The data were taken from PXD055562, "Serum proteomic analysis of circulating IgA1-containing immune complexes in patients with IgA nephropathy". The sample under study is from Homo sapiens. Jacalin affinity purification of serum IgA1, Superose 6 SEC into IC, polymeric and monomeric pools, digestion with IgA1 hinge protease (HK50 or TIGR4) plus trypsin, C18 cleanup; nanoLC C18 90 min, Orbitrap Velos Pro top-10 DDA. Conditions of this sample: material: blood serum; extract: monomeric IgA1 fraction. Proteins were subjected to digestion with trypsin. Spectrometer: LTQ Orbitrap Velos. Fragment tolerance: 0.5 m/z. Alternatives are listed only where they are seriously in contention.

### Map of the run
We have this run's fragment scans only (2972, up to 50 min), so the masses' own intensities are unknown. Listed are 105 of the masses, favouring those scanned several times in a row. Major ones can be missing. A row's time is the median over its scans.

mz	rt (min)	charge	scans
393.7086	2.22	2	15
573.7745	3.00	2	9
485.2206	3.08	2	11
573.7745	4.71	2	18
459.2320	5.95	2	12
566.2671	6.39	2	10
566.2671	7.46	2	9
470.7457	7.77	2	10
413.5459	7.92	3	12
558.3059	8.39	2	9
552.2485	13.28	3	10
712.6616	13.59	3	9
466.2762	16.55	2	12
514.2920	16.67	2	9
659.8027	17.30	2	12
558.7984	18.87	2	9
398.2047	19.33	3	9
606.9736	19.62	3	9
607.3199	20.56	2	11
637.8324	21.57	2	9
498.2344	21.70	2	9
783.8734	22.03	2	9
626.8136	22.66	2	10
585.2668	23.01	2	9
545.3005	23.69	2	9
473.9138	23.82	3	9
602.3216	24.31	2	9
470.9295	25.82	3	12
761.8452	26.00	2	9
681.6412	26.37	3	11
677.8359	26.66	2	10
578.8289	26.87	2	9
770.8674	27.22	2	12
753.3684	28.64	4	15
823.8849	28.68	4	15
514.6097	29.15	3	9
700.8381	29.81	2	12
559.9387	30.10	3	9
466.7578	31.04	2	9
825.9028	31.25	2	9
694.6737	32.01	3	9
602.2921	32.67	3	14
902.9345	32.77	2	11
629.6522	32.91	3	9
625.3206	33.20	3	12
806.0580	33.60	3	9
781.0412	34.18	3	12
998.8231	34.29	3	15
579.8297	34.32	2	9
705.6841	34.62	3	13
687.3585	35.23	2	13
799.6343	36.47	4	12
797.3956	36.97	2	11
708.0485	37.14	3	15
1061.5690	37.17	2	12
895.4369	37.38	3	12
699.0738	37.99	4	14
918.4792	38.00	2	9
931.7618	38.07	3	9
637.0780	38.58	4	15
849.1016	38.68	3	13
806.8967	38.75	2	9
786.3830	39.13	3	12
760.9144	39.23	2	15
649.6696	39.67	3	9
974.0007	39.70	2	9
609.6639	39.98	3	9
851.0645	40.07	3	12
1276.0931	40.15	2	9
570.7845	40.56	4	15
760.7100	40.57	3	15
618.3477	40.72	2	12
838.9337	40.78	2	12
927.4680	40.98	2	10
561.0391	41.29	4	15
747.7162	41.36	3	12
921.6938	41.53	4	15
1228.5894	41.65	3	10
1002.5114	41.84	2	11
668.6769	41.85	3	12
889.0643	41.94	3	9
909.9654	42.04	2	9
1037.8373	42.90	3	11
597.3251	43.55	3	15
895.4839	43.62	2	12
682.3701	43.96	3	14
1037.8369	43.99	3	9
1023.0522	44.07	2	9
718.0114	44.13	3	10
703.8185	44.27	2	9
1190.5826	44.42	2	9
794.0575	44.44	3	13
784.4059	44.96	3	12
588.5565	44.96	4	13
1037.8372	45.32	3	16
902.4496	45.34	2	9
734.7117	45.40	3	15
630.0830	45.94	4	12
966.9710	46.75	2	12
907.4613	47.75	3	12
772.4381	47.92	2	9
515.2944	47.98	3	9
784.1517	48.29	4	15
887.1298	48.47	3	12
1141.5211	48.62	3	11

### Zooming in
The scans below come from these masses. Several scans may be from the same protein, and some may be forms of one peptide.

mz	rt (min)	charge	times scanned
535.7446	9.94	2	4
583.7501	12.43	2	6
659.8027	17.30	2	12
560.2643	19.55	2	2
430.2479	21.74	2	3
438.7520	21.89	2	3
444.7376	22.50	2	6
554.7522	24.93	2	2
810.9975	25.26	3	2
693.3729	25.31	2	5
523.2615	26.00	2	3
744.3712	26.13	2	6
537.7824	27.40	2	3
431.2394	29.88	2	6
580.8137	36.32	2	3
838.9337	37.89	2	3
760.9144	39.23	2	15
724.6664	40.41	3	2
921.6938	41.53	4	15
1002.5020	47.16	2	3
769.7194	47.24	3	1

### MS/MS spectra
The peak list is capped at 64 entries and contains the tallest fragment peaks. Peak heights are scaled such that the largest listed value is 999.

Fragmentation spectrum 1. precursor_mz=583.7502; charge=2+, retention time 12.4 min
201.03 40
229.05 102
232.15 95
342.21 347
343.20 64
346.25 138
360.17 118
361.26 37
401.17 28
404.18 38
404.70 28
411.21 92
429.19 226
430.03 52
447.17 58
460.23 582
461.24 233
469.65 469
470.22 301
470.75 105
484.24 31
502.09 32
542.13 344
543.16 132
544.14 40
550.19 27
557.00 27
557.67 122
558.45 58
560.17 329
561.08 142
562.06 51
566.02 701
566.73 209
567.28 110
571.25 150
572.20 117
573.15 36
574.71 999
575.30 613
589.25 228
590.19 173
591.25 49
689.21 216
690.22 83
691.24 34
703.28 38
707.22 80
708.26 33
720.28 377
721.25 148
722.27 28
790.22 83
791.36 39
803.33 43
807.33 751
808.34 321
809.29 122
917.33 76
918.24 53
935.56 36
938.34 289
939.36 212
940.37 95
Explained peaks: 574.71 precursor-H2O 2+; 807.33 y7; 460.23 y4; 469.65 y8 2+; 720.28 y6; 342.21 b3-H2O; 560.17 b5-H2O; 808.34 y7 isotope; 938.34 y8; 461.24 y4 isotope; 589.25 y5; 429.19 b4-H2O; 689.21 b6-H2O; 939.36 y8 isotope; 571.25 y5-H2O; 721.25 y6 isotope; 561.08 b5-H2O isotope; 346.25 y3; 360.17 b3; 229.05 b2; 232.15 y2; 690.22 b6-H2O isotope; 707.22 b6; 917.33 b8-H2O; 447.17 b4; 430.03 b4-H2O isotope; 803.33 b7-H2O; 201.03 a2; 404.18 y7 2+; 703.28 y6-NH3; 361.26 b3 isotope; 708.26 b6 isotope; 550.19 a5
Proposed sequence: EVMSMENNGR
Match probability: 99%

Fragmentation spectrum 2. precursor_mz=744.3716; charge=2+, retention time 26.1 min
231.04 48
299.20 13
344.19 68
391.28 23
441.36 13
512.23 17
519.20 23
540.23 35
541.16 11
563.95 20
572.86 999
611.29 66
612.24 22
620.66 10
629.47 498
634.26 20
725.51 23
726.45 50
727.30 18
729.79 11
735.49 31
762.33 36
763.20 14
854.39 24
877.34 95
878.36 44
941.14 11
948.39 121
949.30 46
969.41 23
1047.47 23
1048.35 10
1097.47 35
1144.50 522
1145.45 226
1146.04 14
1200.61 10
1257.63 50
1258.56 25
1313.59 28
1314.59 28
Explained peaks: 572.86 y10 2+; 1144.50 y10; 629.47 y11 2+; 1145.45 y10 isotope; 948.39 y8; 877.34 y7; 344.19 b3; 611.29 b6; 1257.63 y11; 726.45 b7; 231.04 b2; 949.30 y8 isotope; 878.36 y7 isotope; 762.33 y6; 1097.47 b10; 540.23 b5; 735.49 precursor-H2O 2+; 1314.59 b12 isotope; 1313.59 b12; 1258.56 y11 isotope; 854.39 b8; 1047.47 y9; 969.41 b9; 391.28 y3; 519.20 y4; 612.24 b6 isotope; 634.26 y5; 727.30 b7 isotope; 763.20 y6 isotope; 541.16 b5 isotope; 1048.35 y9 isotope
Proposed sequence: VMLPVADQDQCIR
Match probability: 99%

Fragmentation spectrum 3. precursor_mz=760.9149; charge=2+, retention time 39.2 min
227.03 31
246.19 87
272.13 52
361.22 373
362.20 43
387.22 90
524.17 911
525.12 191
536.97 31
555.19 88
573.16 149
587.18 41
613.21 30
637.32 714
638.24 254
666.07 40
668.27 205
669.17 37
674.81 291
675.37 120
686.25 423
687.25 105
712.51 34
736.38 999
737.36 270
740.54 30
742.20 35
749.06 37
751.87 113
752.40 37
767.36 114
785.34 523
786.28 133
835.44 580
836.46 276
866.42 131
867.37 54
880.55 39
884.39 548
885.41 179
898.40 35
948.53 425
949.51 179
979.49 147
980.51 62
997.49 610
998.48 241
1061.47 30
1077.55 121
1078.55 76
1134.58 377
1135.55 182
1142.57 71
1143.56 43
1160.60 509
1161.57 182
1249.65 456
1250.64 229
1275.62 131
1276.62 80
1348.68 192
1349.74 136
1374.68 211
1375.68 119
Explained peaks: 736.38 y6; 524.17 y4; 637.32 y5; 997.49 b10; 835.44 y7; 884.39 b9; 785.34 b8; 1160.60 b11; 1249.65 y11; 948.53 y8; 686.25 b7; 1134.58 y10; 361.22 y3; 674.81 y12 2+; 836.46 y7 isotope; 737.36 y6 isotope; 638.24 y5 isotope; 998.48 b10 isotope; 1250.64 y11 isotope; 1374.68 b13; 668.27 b7-H2O; 1348.68 y12; 525.12 y4 isotope; 1135.55 y10 isotope; 1161.57 b11 isotope; 949.51 y8 isotope; 885.41 b9 isotope; 573.16 b6; 979.49 b10-H2O; 1349.74 y12 isotope; 786.28 b8 isotope; 866.42 b9-H2O; 1275.62 b12; 1077.55 y9; 1375.68 b13 isotope; 767.36 b8-H2O; 751.87 precursor-H2O 2+; 687.25 b7 isotope; 387.22 b4; 555.19 b6-H2O; 246.19 y2; 1276.62 b12 isotope; 1078.55 y9 isotope; 1142.57 b11-H2O; 867.37 b9-H2O isotope; 272.13 b3; 362.20 y3 isotope; 669.17 b7-H2O isotope
Proposed sequence: TAVDGELVVLYDVK
Match probability: 99%

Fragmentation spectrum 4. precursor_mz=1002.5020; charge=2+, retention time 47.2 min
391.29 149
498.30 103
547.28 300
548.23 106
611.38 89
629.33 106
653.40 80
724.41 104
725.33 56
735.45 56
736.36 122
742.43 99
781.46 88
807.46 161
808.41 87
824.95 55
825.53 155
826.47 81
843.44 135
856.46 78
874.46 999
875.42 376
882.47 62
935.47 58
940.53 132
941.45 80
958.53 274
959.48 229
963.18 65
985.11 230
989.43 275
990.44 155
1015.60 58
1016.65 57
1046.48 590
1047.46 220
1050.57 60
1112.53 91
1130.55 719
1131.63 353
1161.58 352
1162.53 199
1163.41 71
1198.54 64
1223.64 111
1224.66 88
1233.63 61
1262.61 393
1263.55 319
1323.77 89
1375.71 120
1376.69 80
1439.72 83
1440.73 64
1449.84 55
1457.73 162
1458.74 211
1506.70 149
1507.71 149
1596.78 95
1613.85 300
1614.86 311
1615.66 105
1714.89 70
Explained peaks: 874.46 y8; 1130.55 b11; 1046.48 y10; 1262.61 y12; 875.42 y8 isotope; 1131.63 b11 isotope; 1161.58 y11; 1263.55 y12 isotope; 1614.86 b16 isotope; 547.28 y5; 1613.85 b16; 989.43 y9; 958.53 b9; 1047.46 y10 isotope; 1162.53 y11 isotope; 1457.73 b14; 990.44 y9 isotope; 825.53 b8-H2O; 1507.71 y14 isotope; 1506.70 y14; 391.29 y3; 843.44 b8; 940.53 b9-H2O; 1375.71 y13; 548.23 y5 isotope; 629.33 b6; 724.41 b7-H2O; 498.30 b5; 742.43 b7; 1112.53 b11-H2O; 611.38 b6-H2O; 1439.72 b14-H2O; 826.47 b8-H2O isotope; 1376.69 y13 isotope; 941.45 b9-H2O isotope; 856.46 y8-H2O; 1015.60 b10; 725.33 b7-H2O isotope
Proposed sequence: ASILIMLTDGDPTEGVTDR
Match probability: 99%

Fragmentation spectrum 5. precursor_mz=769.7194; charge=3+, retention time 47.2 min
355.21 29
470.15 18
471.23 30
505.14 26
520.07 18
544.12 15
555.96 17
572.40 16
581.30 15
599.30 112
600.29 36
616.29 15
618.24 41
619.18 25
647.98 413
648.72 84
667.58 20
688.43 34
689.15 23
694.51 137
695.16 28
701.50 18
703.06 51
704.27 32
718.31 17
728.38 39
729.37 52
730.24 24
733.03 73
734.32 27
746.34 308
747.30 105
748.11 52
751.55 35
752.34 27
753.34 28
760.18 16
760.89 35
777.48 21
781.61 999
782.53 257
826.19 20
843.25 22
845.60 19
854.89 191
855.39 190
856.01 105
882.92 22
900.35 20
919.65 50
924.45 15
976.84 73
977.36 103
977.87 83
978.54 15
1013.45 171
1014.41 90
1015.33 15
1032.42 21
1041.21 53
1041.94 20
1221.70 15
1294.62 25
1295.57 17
Explained peaks: 781.61 y15 2+; 647.98 y12 2+ or b12 2+; 746.34 b6; 854.89 y16 2+; 1013.45 y9 or b9; 694.51 y19 3+; 747.30 b6 isotope; 977.36 y18 2+; 733.03 y14 2+; 1041.21 y19 2+; 729.37 b6-NH3; 919.65 y17 2+; 728.38 b6-H2O; 355.21 b3; 730.24 b6-NH3 isotope; 843.25 b7
Proposed sequence: LLQDEFPGIPSPLDAAVECHR
Match probability: 99%

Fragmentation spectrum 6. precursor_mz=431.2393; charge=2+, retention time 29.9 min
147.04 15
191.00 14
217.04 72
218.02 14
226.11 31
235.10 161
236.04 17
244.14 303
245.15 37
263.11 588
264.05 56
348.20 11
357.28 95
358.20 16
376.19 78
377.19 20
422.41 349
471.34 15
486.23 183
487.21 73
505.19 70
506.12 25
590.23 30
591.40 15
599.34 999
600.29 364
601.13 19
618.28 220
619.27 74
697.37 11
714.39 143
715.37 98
Explained peaks: 599.34 y5; 263.11 b2; 600.29 y5 isotope; 422.41 precursor-H2O 2+; 244.14 y2; 618.28 b5; 486.23 y4; 235.10 a2; 714.39 y6; 715.37 b6; 357.28 y3; 376.19 b3; 619.27 b5 isotope; 505.19 b4; 226.11 y2-H2O; 590.23 a5; 506.12 b4 isotope; 377.19 b3 isotope; 348.20 a3
Proposed sequence: FDLEIPK
Match probability: 99%

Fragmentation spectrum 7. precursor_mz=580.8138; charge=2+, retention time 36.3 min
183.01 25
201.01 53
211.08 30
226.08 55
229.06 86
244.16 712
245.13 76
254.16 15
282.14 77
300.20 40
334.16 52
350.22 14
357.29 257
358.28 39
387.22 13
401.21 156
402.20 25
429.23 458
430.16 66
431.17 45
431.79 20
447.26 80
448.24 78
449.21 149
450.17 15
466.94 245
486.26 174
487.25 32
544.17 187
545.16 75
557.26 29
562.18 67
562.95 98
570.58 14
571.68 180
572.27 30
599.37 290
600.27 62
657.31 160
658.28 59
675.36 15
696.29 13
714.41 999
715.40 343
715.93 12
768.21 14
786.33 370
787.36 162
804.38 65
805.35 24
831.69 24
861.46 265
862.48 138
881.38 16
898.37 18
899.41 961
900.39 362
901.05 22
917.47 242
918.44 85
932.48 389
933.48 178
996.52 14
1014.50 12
Compared with scan 6, the neutral mass is about 299.15 Da heavier. The peaks in common include scan 6's y2, y3, y4, y5 and y6. Moved by the same mass: that scan's b2 to 562.18 (b5 here), b3 to 675.36 (b6 here), b4 to 804.38 (b7 here), b5 to 917.47 (b8 here).
Explained peaks: 714.41 y6; 899.41 b8-H2O; 244.16 y2; 429.23 b4-H2O; 932.48 y8; 786.33 b7-H2O; 900.39 b8-H2O isotope; 715.40 y6 isotope; 599.37 y5; 861.46 y7; 357.29 y3; 466.94 y8 2+; 917.47 b8; 544.17 b5-H2O; 571.68 precursor-H2O 2+; 933.48 y8 isotope; 486.26 y4; 787.36 b7-H2O isotope; 657.31 b6-H2O; 862.48 y7 isotope; 229.06 b2; 918.44 b8 isotope; 447.26 b4; 282.14 b3-H2O; 545.16 b5-H2O isotope; 562.18 b5; 804.38 b7; 600.27 y5 isotope; 658.28 b6-H2O isotope; 226.08 y2-H2O; 358.28 y3 isotope; 487.25 y4 isotope; 211.08 b2-H2O; 805.35 b7 isotope; 675.36 b6; 996.52 b9-H2O
Proposed sequence: EVAFDLEIPK
Match probability: 99%

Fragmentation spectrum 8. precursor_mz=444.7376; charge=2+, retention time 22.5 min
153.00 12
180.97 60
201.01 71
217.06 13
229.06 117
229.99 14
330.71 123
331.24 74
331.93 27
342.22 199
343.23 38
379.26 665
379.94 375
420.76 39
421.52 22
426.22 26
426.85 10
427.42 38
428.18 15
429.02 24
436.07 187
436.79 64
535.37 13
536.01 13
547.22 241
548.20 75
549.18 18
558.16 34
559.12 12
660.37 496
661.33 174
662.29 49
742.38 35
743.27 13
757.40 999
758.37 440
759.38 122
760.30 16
Explained peaks: 757.40 y7; 379.26 y7 2+; 660.37 y6; 758.37 y7 isotope; 547.22 y5; 342.22 b3; 661.33 y6 isotope; 330.71 y6 2+; 229.06 b2; 548.20 y5 isotope; 331.24 y3; 201.01 a2; 742.38 b7; 558.16 b5; 426.22 y4-H2O; 743.27 b7 isotope; 559.12 b5 isotope
Proposed sequence: MPICLPSK
Match probability: 99%

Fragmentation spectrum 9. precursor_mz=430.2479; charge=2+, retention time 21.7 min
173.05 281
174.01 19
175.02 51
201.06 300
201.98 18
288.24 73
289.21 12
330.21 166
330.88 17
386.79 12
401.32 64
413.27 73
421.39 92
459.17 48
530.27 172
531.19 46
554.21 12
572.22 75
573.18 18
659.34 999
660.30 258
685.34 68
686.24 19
Explained peaks: 659.34 y5; 201.06 b2; 173.05 a2; 660.30 y5 isotope; 330.21 y5 2+; 421.39 precursor-H2O 2+; 572.22 b5; 288.24 y2; 685.34 b6; 175.02 y1; 686.24 b6 isotope; 573.18 b5 isotope; 554.21 b5-H2O
Proposed sequence: ISLEELR
Match probability: 50%
Other possibilities: ISELIER (5%)
Different peptides fit this precursor.

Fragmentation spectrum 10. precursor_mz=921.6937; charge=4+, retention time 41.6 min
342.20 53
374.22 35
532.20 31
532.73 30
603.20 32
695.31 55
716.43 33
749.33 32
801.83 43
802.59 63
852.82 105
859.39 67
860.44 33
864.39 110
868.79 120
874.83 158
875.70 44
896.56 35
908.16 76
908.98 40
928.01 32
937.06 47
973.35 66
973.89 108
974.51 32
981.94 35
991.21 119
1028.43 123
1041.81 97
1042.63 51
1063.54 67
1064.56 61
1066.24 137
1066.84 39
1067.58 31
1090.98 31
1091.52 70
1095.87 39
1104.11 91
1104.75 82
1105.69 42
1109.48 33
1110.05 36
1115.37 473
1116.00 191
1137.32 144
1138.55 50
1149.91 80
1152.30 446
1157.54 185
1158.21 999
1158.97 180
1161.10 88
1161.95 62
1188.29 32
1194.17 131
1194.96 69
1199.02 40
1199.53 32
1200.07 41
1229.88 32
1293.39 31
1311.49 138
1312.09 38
Explained peaks: 1157.54 y31 3+; 874.83 b22 3+; 1137.32 b30 3+; 1311.49 b22 2+; 1066.24 y29 3+; 991.21 y18 2+; 973.89 b17 2+ or y27 3+; 852.82 b15 2+; 1041.81 y19 2+; 1104.11 b19 2+; 1161.10 b31 3+; 859.39 y9; 1063.54 y11; 802.59 y8; 342.20 b3; 1199.02 y22 2+; 374.22 y4; 860.44 y9 isotope; 603.20 b5; 749.33 b6-NH3; 1090.98 y20 2+
Proposed sequence: NVQFNYPHTSVTDVTQNNFHNYFGGSEIVVAGK
Match probability: 99%

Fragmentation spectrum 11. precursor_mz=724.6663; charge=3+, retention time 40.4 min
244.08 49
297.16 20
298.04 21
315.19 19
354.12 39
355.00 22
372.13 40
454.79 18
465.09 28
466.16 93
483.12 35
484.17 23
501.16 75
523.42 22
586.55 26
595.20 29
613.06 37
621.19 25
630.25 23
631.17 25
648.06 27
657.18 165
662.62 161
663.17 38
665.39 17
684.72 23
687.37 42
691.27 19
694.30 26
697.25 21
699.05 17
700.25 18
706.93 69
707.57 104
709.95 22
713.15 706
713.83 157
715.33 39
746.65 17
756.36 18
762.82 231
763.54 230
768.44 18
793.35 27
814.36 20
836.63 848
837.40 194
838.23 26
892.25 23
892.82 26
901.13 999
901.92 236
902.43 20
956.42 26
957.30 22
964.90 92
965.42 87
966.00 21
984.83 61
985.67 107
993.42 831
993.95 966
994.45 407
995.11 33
Explained peaks: 901.13 y15 2+; 993.95 y17 2+; 836.63 y14 2+; 762.82 y13 2+; 662.62 y11 2+ or y17 3+; 466.16 b9-H2O 2+; 964.90 y16 2+; 501.16 b5; 244.08 b3; 372.13 b4; 354.12 b4-H2O; 483.12 b5-H2O; 793.35 y6; 631.17 b6-NH3; 630.25 b6-H2O
Proposed sequence: GEGQEFSITCLVDEEEMKK
Match probability: 90%

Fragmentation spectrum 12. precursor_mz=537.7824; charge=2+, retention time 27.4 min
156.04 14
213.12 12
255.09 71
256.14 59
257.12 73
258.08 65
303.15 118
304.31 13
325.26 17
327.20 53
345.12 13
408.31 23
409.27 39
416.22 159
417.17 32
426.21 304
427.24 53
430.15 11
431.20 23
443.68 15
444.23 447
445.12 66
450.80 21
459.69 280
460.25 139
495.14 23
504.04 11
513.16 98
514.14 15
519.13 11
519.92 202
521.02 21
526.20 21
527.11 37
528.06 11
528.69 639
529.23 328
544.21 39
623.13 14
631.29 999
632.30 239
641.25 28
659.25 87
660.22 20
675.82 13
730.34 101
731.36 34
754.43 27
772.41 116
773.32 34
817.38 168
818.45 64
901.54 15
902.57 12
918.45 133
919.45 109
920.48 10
Explained peaks: 631.29 y5; 528.69 precursor-H2O 2+; 444.23 b5; 426.21 b5-H2O; 459.69 y8 2+; 632.30 y5 isotope; 817.38 y7; 416.22 y3; 918.45 y8; 303.15 y2; 772.41 b8; 730.34 y6; 513.16 b6-H2O; 659.25 b7; 445.12 b5 isotope; 258.08 b3; 818.45 y7 isotope; 327.20 b4-H2O; 544.21 y4; 409.27 y7 2+; 731.36 y6 isotope; 773.32 b8 isotope; 417.17 y3 isotope; 641.25 b7-H2O; 754.43 b8-H2O; 526.20 y4-H2O; 660.22 b7 isotope; 514.14 b6-H2O isotope; 156.04 y1
Proposed sequence: GVTSVSQIFH
Match probability: 99%

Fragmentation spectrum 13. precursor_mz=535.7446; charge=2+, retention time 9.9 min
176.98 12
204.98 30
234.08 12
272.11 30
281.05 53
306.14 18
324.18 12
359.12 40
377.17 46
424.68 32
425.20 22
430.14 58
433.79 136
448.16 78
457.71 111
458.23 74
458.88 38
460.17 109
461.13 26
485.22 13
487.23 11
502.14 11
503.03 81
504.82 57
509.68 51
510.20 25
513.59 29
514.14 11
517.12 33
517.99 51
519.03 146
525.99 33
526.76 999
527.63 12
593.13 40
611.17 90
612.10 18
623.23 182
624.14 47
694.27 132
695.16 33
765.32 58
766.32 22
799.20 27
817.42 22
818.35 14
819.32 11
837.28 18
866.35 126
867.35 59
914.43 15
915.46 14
Explained peaks: 526.76 precursor-H2O 2+; 623.23 y5; 433.79 y8 2+; 694.27 y6; 866.35 y8; 460.17 y4; 611.17 b6; 448.16 b5; 867.35 y8 isotope; 430.14 b5-H2O; 765.32 y7; 624.14 y5 isotope; 377.17 b4; 359.12 b4-H2O; 593.13 b6-H2O; 695.16 y6 isotope; 204.98 b2; 461.13 y4 isotope; 766.32 y7 isotope; 837.28 b8; 612.10 b6 isotope; 176.98 a2; 234.08 y2
Proposed sequence: TCTAAYPESK
Match probability: 99%

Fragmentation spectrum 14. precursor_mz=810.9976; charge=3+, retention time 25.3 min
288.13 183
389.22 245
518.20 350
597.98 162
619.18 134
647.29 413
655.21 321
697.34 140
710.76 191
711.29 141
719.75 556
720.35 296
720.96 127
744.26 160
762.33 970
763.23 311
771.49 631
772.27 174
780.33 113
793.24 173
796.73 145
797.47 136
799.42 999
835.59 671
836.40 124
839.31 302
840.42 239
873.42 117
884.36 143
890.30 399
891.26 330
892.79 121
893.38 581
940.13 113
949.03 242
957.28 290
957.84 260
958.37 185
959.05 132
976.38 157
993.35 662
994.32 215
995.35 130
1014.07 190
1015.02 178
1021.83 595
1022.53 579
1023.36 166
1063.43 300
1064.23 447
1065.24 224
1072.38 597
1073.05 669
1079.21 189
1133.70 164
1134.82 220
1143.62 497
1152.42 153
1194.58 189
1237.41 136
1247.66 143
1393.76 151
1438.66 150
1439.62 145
Explained peaks: 762.33 y6; 835.59 b13 2+; 993.35 y8; 771.49 b12 2+; 1072.38 y17 2+; 1021.83 b16 2+; 719.75 b11 2+; 647.29 y5; 890.30 y7; 518.20 y4; 655.21 b10 2+; 763.23 y6 isotope; 839.31 b6; 957.28 b15 2+; 389.22 y3; 994.32 y8 isotope; 710.76 b11-H2O 2+; 1194.58 b9; 1079.21 b17 2+; 288.13 b2; 597.98 b9 2+; 744.26 y6-H2O; 976.38 y8-NH3; 1438.66 b11; 796.73 y13 2+; 1439.62 b11 isotope; 1237.41 y10; 619.18 y10 2+; 892.79 b14 2+; 873.42 y7-NH3
Proposed sequence: TWVEHWPEEDECQDEENQK
Match probability: 99%

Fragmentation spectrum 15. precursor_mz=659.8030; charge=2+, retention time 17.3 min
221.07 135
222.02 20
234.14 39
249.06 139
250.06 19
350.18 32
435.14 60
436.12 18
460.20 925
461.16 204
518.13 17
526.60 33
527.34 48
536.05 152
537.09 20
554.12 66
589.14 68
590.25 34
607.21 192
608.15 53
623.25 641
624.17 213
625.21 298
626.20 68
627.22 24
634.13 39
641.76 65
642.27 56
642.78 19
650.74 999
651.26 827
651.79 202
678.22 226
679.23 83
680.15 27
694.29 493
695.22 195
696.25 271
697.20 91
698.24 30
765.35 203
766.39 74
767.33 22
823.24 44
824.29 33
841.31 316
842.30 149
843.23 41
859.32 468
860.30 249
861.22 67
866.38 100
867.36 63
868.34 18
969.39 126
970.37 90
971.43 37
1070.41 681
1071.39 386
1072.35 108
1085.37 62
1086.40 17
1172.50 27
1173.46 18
Against scan 13, the neutral mass is about 248.12 Da heavier. Shared peaks include that scan's y2, y4, y5, y6, y7 and y8. Moved by the same mass: scan 13's b4 to 625.21 (b6 here), b5 to 696.25 (b7 here), b6 to 859.32 (b8 here), b8 to 1085.37 (b10 here).
Explained peaks: 650.74 precursor-H2O 2+; 460.20 y4; 1070.41 y10; 623.25 y5; 694.29 y6; 859.32 b8; 1071.39 y10 isotope; 841.31 b8-H2O; 625.21 b6; 696.25 b7; 860.30 b8 isotope; 678.22 b7-H2O; 624.17 y5 isotope; 461.16 y4 isotope; 765.35 y7; 695.22 y6 isotope; 607.21 b6-H2O; 536.05 b5-H2O or y10 2+; 842.30 b8-H2O isotope; 249.06 b2; 221.07 a2; 969.39 y9; 866.38 y8; 697.20 b7 isotope; 970.37 y9 isotope; 679.23 b7-H2O isotope; 766.39 y7 isotope; 626.20 b6 isotope; 554.12 b5; 867.36 y8 isotope; 1085.37 b10; 435.14 b4-H2O; 608.15 b6-H2O isotope; 234.14 y2; 350.18 b3; 1172.50 b11; 1173.46 b11 isotope; 1086.40 b10 isotope
Proposed sequence: TFTCTAAYPESK
Match probability: 99%

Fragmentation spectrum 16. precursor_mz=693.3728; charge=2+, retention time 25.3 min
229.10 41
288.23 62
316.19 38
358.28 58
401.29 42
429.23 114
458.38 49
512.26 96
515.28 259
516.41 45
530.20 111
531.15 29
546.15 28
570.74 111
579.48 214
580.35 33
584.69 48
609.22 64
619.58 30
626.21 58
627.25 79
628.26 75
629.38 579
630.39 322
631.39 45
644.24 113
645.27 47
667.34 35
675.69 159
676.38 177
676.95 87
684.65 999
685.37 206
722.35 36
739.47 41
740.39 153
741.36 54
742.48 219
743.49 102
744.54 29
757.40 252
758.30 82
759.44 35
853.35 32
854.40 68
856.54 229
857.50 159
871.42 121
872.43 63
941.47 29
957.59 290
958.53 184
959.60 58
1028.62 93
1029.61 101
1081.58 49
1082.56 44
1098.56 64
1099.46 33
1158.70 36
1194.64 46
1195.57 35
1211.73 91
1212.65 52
Explained peaks: 684.65 precursor-H2O 2+; 629.38 y6; 957.59 y9; 515.28 y5; 757.40 b7; 856.54 y8; 742.48 y7; 579.48 y11 2+; 958.53 y9 isotope; 857.50 y8 isotope; 740.39 b7-NH3; 871.42 b8; 429.23 b4; 644.24 b6; 530.20 b5; 743.49 y7 isotope; 512.26 b5-H2O; 1028.62 y10; 1211.73 b12; 758.30 b7 isotope; 627.25 b6-NH3; 854.40 b8-NH3; 1098.56 b11; 872.43 b8 isotope; 288.23 y2; 358.28 b3; 626.21 b6-H2O; 741.36 b7-NH3 isotope; 1212.65 b12 isotope; 458.38 y4; 1081.58 b11-NH3; 645.27 b6 isotope; 1194.64 b12-NH3; 516.41 y5 isotope; 229.10 b2; 739.47 b7-H2O; 1195.57 b12-NH3 isotope; 1099.46 b11 isotope; 853.35 b8-H2O; 531.15 b5 isotope
Proposed sequence: LDEATNLNGGLLR
Match probability: 99%

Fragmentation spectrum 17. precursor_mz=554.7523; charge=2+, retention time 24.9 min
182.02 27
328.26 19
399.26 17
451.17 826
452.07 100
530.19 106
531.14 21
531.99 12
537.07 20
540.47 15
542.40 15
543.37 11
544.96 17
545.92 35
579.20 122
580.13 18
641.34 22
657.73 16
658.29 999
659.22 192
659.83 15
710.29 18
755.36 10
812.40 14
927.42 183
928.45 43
Explained peaks: 658.29 b6; 451.17 y4; 659.22 b6 isotope; 927.42 b9; 579.20 y5; 530.19 b5; 452.07 y4 isotope; 928.45 b9 isotope; 545.92 precursor-H2O 2+; 182.02 y1; 641.34 b6-NH3; 531.14 b5 isotope; 580.13 y5 isotope; 399.26 b4; 812.40 b8; 755.36 b7
Proposed sequence: ILGDMQPGDY
Match probability: 99%

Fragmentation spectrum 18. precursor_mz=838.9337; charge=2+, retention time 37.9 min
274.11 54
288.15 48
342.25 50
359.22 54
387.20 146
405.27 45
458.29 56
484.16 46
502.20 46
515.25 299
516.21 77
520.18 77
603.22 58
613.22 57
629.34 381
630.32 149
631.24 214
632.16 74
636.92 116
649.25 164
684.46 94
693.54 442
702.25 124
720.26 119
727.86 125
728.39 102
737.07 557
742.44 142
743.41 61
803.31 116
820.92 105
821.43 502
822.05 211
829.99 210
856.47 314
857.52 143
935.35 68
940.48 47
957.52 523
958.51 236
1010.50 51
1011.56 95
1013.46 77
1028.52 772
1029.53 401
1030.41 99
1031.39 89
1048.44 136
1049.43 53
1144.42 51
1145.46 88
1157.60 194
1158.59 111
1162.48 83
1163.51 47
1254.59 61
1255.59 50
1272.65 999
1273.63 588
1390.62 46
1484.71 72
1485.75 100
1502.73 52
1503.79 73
Relative to scan 16, the neutral mass is about 291.12 Da heavier. The peaks in common include that scan's y2, y4, y5, y6, y7, y8, y9 and y10. Shifted by that mass: scan 16's b2 to 520.18 (b5 here), b3 to 649.25 (b6 here), b4 to 720.26 (b7 here), b5 to 821.43 (b8 here), b6 to 935.35 (b9 here).
Explained peaks: 1272.65 y12; 1028.52 y10; 1273.63 y12 isotope; 737.07 y14 2+; 957.52 y9; 821.43 b8; 693.54 y13 2+; 1029.53 y10 isotope; 629.34 y6; 856.47 y8; 515.25 y5; 958.51 y9 isotope; 631.24 b6-H2O; 829.99 precursor-H2O 2+; 1157.60 y11; 649.25 b6; 630.32 y6 isotope; 387.20 b4-H2O; 857.52 y8 isotope; 742.44 y7; 1048.44 b10; 727.86 y14-H2O 2+; 702.25 b7-H2O; 720.26 b7; 636.92 y12 2+; 803.31 b8-H2O; 1158.59 y11 isotope; 1485.75 b15-NH3; 1011.56 y10-NH3; 684.46 y13-H2O 2+; 1145.46 b11-NH3; 1162.48 b11; 516.21 y5 isotope; 520.18 b5; 632.16 b6-H2O isotope; 1484.71 b15-H2O; 935.35 b9; 1254.59 y12-H2O; 743.41 y7 isotope; 458.29 y4; 274.11 b3-H2O; 1049.43 b10 isotope; 1502.73 b15; 1144.42 b11-H2O; 1010.50 y10-H2O; 288.15 y2; 940.48 y9-NH3; 1163.51 b11 isotope; 502.20 b5-H2O; 405.27 b4
Proposed sequence: GFSLDEATNLNGGLLR
Match probability: 99%

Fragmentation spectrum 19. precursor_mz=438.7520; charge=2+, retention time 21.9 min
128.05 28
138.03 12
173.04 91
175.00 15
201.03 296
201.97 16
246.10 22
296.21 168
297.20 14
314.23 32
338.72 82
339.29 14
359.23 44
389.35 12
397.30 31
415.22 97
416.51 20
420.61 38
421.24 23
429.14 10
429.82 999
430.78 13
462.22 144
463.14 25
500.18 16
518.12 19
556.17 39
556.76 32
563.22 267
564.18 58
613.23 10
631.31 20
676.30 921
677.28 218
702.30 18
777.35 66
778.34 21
Explained peaks: 429.82 precursor-H2O 2+; 676.30 y6; 201.03 b2; 563.22 y5; 677.28 y6 isotope; 296.21 b3-H2O; 462.22 y4; 415.22 b4; 173.04 a2; 338.72 y6 2+; 777.35 y7; 564.18 y5 isotope; 359.23 y3; 314.23 b3; 397.30 b4-H2O; 463.14 y4 isotope; 246.10 y2; 778.34 y7 isotope; 631.31 b6; 702.30 b7; 500.18 b5-H2O
Proposed sequence: VTLTCLAR
Match probability: 99%

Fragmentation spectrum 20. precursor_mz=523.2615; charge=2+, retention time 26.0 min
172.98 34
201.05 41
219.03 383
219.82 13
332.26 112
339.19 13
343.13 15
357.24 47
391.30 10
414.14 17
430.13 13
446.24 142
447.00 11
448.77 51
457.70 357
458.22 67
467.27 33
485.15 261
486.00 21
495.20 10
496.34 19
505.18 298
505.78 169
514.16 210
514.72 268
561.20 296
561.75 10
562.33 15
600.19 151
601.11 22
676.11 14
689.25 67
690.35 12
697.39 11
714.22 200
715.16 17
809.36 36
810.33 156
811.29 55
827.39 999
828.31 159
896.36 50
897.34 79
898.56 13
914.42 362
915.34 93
Explained peaks: 827.39 b7; 219.03 y2; 914.42 b8; 561.20 y5; 485.15 b4; 514.16 precursor-H2O 2+; 714.22 b6; 828.31 b7 isotope; 810.33 b7-NH3; 600.19 b5; 446.24 y4; 332.26 y3; 915.34 b8 isotope; 897.34 b8-NH3; 689.25 y6; 811.29 b7-NH3 isotope; 896.36 b8-H2O; 357.24 b3; 201.05 y2-H2O; 809.36 b7-H2O; 467.27 b4-H2O; 601.11 b5 isotope; 486.00 b4 isotope; 715.16 b6 isotope; 690.35 y6 isotope
Proposed sequence: ENIQDNISL
Match probability: 99%

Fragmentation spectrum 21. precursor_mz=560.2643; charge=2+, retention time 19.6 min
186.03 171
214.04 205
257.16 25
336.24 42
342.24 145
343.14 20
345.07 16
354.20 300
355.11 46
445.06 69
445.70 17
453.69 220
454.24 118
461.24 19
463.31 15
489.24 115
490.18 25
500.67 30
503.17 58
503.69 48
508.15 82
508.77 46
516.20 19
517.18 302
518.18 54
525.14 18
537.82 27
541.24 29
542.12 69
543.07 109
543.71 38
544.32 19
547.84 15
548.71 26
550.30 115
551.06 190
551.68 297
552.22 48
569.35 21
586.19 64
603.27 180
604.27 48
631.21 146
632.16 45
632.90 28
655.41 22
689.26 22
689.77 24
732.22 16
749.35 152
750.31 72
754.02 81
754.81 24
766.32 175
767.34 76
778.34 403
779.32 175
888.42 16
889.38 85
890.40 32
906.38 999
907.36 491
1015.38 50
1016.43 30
Explained peaks: 906.38 y7; 907.36 y7 isotope; 778.34 y6; 517.18 y4; 354.20 y3; 453.69 y7 2+; 214.04 b2; 551.06 precursor-H2O 2+; 603.27 b5; 766.32 b6; 779.32 y6 isotope; 186.03 a2; 749.35 b6-NH3; 631.21 y5; 342.24 b3; 489.24 b4; 889.38 y7-NH3; 767.34 b6 isotope; 750.31 b6-NH3 isotope; 586.19 b5-NH3; 503.17 y8 2+; 518.18 y4 isotope; 604.27 b5 isotope; 355.11 y3 isotope; 632.16 y5 isotope; 336.24 y3-H2O; 890.40 y7-NH3 isotope; 257.16 y2; 490.18 b4 isotope; 888.42 y7-H2O
Proposed sequence: NVQFNYPHT
Match probability: 99%

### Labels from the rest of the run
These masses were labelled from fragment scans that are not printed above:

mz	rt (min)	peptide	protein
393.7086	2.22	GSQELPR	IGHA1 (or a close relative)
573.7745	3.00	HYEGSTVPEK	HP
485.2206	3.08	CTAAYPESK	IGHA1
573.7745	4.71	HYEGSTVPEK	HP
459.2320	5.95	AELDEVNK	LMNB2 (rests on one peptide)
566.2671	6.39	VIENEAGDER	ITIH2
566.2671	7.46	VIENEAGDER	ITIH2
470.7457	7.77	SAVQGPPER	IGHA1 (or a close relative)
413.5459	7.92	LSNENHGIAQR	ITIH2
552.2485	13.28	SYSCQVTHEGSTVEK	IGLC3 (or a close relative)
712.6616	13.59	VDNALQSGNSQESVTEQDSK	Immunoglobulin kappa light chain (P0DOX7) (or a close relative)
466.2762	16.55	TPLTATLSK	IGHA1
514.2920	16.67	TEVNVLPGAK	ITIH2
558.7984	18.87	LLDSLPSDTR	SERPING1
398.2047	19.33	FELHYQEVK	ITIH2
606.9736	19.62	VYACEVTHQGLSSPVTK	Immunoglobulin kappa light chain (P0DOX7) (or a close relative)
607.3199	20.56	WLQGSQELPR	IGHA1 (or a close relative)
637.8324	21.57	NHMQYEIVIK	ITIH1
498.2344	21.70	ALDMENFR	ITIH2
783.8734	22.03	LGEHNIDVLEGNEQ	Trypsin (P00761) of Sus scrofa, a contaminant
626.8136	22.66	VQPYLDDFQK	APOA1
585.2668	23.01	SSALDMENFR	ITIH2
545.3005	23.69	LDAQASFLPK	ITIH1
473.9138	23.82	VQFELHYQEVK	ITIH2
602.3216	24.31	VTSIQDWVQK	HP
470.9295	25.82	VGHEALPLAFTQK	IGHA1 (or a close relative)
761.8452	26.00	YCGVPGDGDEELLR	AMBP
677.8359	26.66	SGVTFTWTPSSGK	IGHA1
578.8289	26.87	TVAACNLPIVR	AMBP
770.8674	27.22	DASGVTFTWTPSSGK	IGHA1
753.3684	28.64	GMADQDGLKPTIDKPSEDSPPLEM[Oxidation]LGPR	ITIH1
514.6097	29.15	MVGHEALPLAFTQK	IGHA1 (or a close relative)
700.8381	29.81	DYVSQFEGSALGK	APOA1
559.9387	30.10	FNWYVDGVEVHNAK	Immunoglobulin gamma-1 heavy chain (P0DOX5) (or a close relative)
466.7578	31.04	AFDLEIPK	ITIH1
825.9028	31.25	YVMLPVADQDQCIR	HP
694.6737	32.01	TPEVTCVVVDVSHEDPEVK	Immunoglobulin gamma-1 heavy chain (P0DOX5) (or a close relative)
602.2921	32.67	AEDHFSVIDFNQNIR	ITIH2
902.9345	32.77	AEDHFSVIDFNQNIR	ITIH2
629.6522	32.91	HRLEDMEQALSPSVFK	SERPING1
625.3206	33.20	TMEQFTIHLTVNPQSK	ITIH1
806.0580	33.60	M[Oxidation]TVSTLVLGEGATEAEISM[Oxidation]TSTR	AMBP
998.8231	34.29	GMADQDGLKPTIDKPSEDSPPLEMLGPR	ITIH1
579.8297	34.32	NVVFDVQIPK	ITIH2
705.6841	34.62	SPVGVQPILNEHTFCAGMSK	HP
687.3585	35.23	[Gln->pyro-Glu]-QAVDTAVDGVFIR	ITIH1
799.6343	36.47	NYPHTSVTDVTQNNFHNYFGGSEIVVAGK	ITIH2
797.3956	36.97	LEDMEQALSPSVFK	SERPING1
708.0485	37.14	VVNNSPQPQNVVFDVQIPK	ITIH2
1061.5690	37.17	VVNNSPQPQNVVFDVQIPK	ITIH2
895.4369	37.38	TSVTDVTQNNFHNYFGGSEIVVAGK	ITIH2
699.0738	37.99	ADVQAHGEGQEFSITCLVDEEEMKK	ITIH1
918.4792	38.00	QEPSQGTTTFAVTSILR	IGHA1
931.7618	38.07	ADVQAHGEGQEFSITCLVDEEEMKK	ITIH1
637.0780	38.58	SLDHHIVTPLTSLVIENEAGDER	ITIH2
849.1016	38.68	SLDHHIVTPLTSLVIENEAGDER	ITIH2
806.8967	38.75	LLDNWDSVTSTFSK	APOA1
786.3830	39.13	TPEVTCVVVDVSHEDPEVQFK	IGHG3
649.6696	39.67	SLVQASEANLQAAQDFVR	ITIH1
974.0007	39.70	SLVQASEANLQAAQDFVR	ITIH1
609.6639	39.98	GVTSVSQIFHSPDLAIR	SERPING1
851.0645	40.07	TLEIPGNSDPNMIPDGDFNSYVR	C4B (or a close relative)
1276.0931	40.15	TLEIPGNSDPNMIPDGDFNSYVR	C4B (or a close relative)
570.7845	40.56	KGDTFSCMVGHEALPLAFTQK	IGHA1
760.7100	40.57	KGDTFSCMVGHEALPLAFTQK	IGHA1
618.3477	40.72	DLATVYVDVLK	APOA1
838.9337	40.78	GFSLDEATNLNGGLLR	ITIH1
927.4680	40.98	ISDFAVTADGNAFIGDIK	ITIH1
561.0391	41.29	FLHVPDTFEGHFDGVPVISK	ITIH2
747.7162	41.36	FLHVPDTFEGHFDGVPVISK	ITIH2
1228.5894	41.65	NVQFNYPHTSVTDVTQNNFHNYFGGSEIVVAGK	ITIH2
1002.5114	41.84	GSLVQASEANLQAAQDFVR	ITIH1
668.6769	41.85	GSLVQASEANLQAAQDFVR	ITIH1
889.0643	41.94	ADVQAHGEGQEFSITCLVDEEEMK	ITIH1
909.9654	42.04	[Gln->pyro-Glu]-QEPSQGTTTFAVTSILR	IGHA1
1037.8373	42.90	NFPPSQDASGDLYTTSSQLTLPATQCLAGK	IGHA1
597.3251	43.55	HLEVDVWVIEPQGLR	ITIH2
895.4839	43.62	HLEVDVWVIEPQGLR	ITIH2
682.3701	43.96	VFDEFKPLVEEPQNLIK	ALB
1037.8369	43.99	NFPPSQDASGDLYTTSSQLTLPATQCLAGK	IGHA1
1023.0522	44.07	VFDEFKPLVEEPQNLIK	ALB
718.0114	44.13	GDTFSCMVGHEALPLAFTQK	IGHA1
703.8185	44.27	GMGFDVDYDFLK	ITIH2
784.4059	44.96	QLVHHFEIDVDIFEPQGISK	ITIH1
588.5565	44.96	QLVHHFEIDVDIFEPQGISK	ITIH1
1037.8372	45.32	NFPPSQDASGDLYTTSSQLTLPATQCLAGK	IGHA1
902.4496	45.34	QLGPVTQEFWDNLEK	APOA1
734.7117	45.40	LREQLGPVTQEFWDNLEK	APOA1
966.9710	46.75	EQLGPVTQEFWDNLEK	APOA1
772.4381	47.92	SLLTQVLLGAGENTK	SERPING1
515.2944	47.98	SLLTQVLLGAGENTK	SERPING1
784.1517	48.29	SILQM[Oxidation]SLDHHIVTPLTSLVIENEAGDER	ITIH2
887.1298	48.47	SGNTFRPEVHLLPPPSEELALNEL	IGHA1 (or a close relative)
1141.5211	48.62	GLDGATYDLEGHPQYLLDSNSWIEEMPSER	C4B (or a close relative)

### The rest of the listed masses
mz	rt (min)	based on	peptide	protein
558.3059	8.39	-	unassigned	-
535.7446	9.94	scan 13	TCTAAYPESK	IGHA1
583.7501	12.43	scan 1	EVMSMENNGR	ITIH1
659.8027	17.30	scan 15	TFTCTAAYPESK	IGHA1
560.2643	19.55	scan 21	NVQFNYPHT	ITIH2
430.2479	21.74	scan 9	ISLEELR (uncertain)	-
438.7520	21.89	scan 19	VTLTCLAR	IGHA1 (or a close relative)
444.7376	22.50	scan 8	MPICLPSK	HP (or a close relative)
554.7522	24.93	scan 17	ILGDMQPGDY	ITIH1
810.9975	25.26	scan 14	TWVEHWPEEDECQDEENQK	C3
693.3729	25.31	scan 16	LDEATNLNGGLLR	ITIH1
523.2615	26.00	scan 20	ENIQDNISL	ITIH2
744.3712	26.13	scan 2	VMLPVADQDQCIR	HP
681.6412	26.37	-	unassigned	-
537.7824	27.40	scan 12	GVTSVSQIFH	SERPING1
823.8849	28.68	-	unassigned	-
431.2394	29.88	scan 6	FDLEIPK	ITIH1
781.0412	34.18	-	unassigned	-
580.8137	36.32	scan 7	EVAFDLEIPK	ITIH1
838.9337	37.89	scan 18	GFSLDEATNLNGGLLR	ITIH1
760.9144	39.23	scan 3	TAVDGELVVLYDVK	ITIH2
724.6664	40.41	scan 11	GEGQEFSITCLVDEEEMKK	ITIH1
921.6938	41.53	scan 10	NVQFNYPHTSVTDVTQNNFHNYFGGSEIVVAGK	ITIH2
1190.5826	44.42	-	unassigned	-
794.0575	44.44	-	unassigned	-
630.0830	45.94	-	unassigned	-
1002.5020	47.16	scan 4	ASILIMLTDGDPTEGVTDR	ITIH1
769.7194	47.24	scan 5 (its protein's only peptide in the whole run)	LLQDEFPGIPSPLDAAVECHR	HPX (rests on one peptide)
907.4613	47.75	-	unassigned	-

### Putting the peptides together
- Scans 1, 4, 6, 7, 11, 16, 17 and 18: 8 peptides of Inter-alpha-trypsin inhibitor heavy chain H1 (ITIH1, P19827). These scans cover residues 84-93, 318-327, 361-376, 395-413, 445-454 and 531-549 of its 911 residues.
- Scans 2 and 8: 2 peptides of Haptoglobin (HP, P00738). These scans cover residues 263-270 and 299-311 of its 406 residues. 1 of the peptides could also come from a close relative.
- Scans 3, 10, 20 and 21: 4 peptides of Inter-alpha-trypsin inhibitor heavy chain H2 (ITIH2, P19823). These scans cover residues 267-280, 440-448 and 500-532 of its 946 residues.
- Scans 13, 15 and 19: 3 peptides of Immunoglobulin heavy constant alpha 1 (IGHA1, P01876). These scans cover residues 201-212 and 246-253 of its 398 residues. 1 of the peptides could also come from a close relative.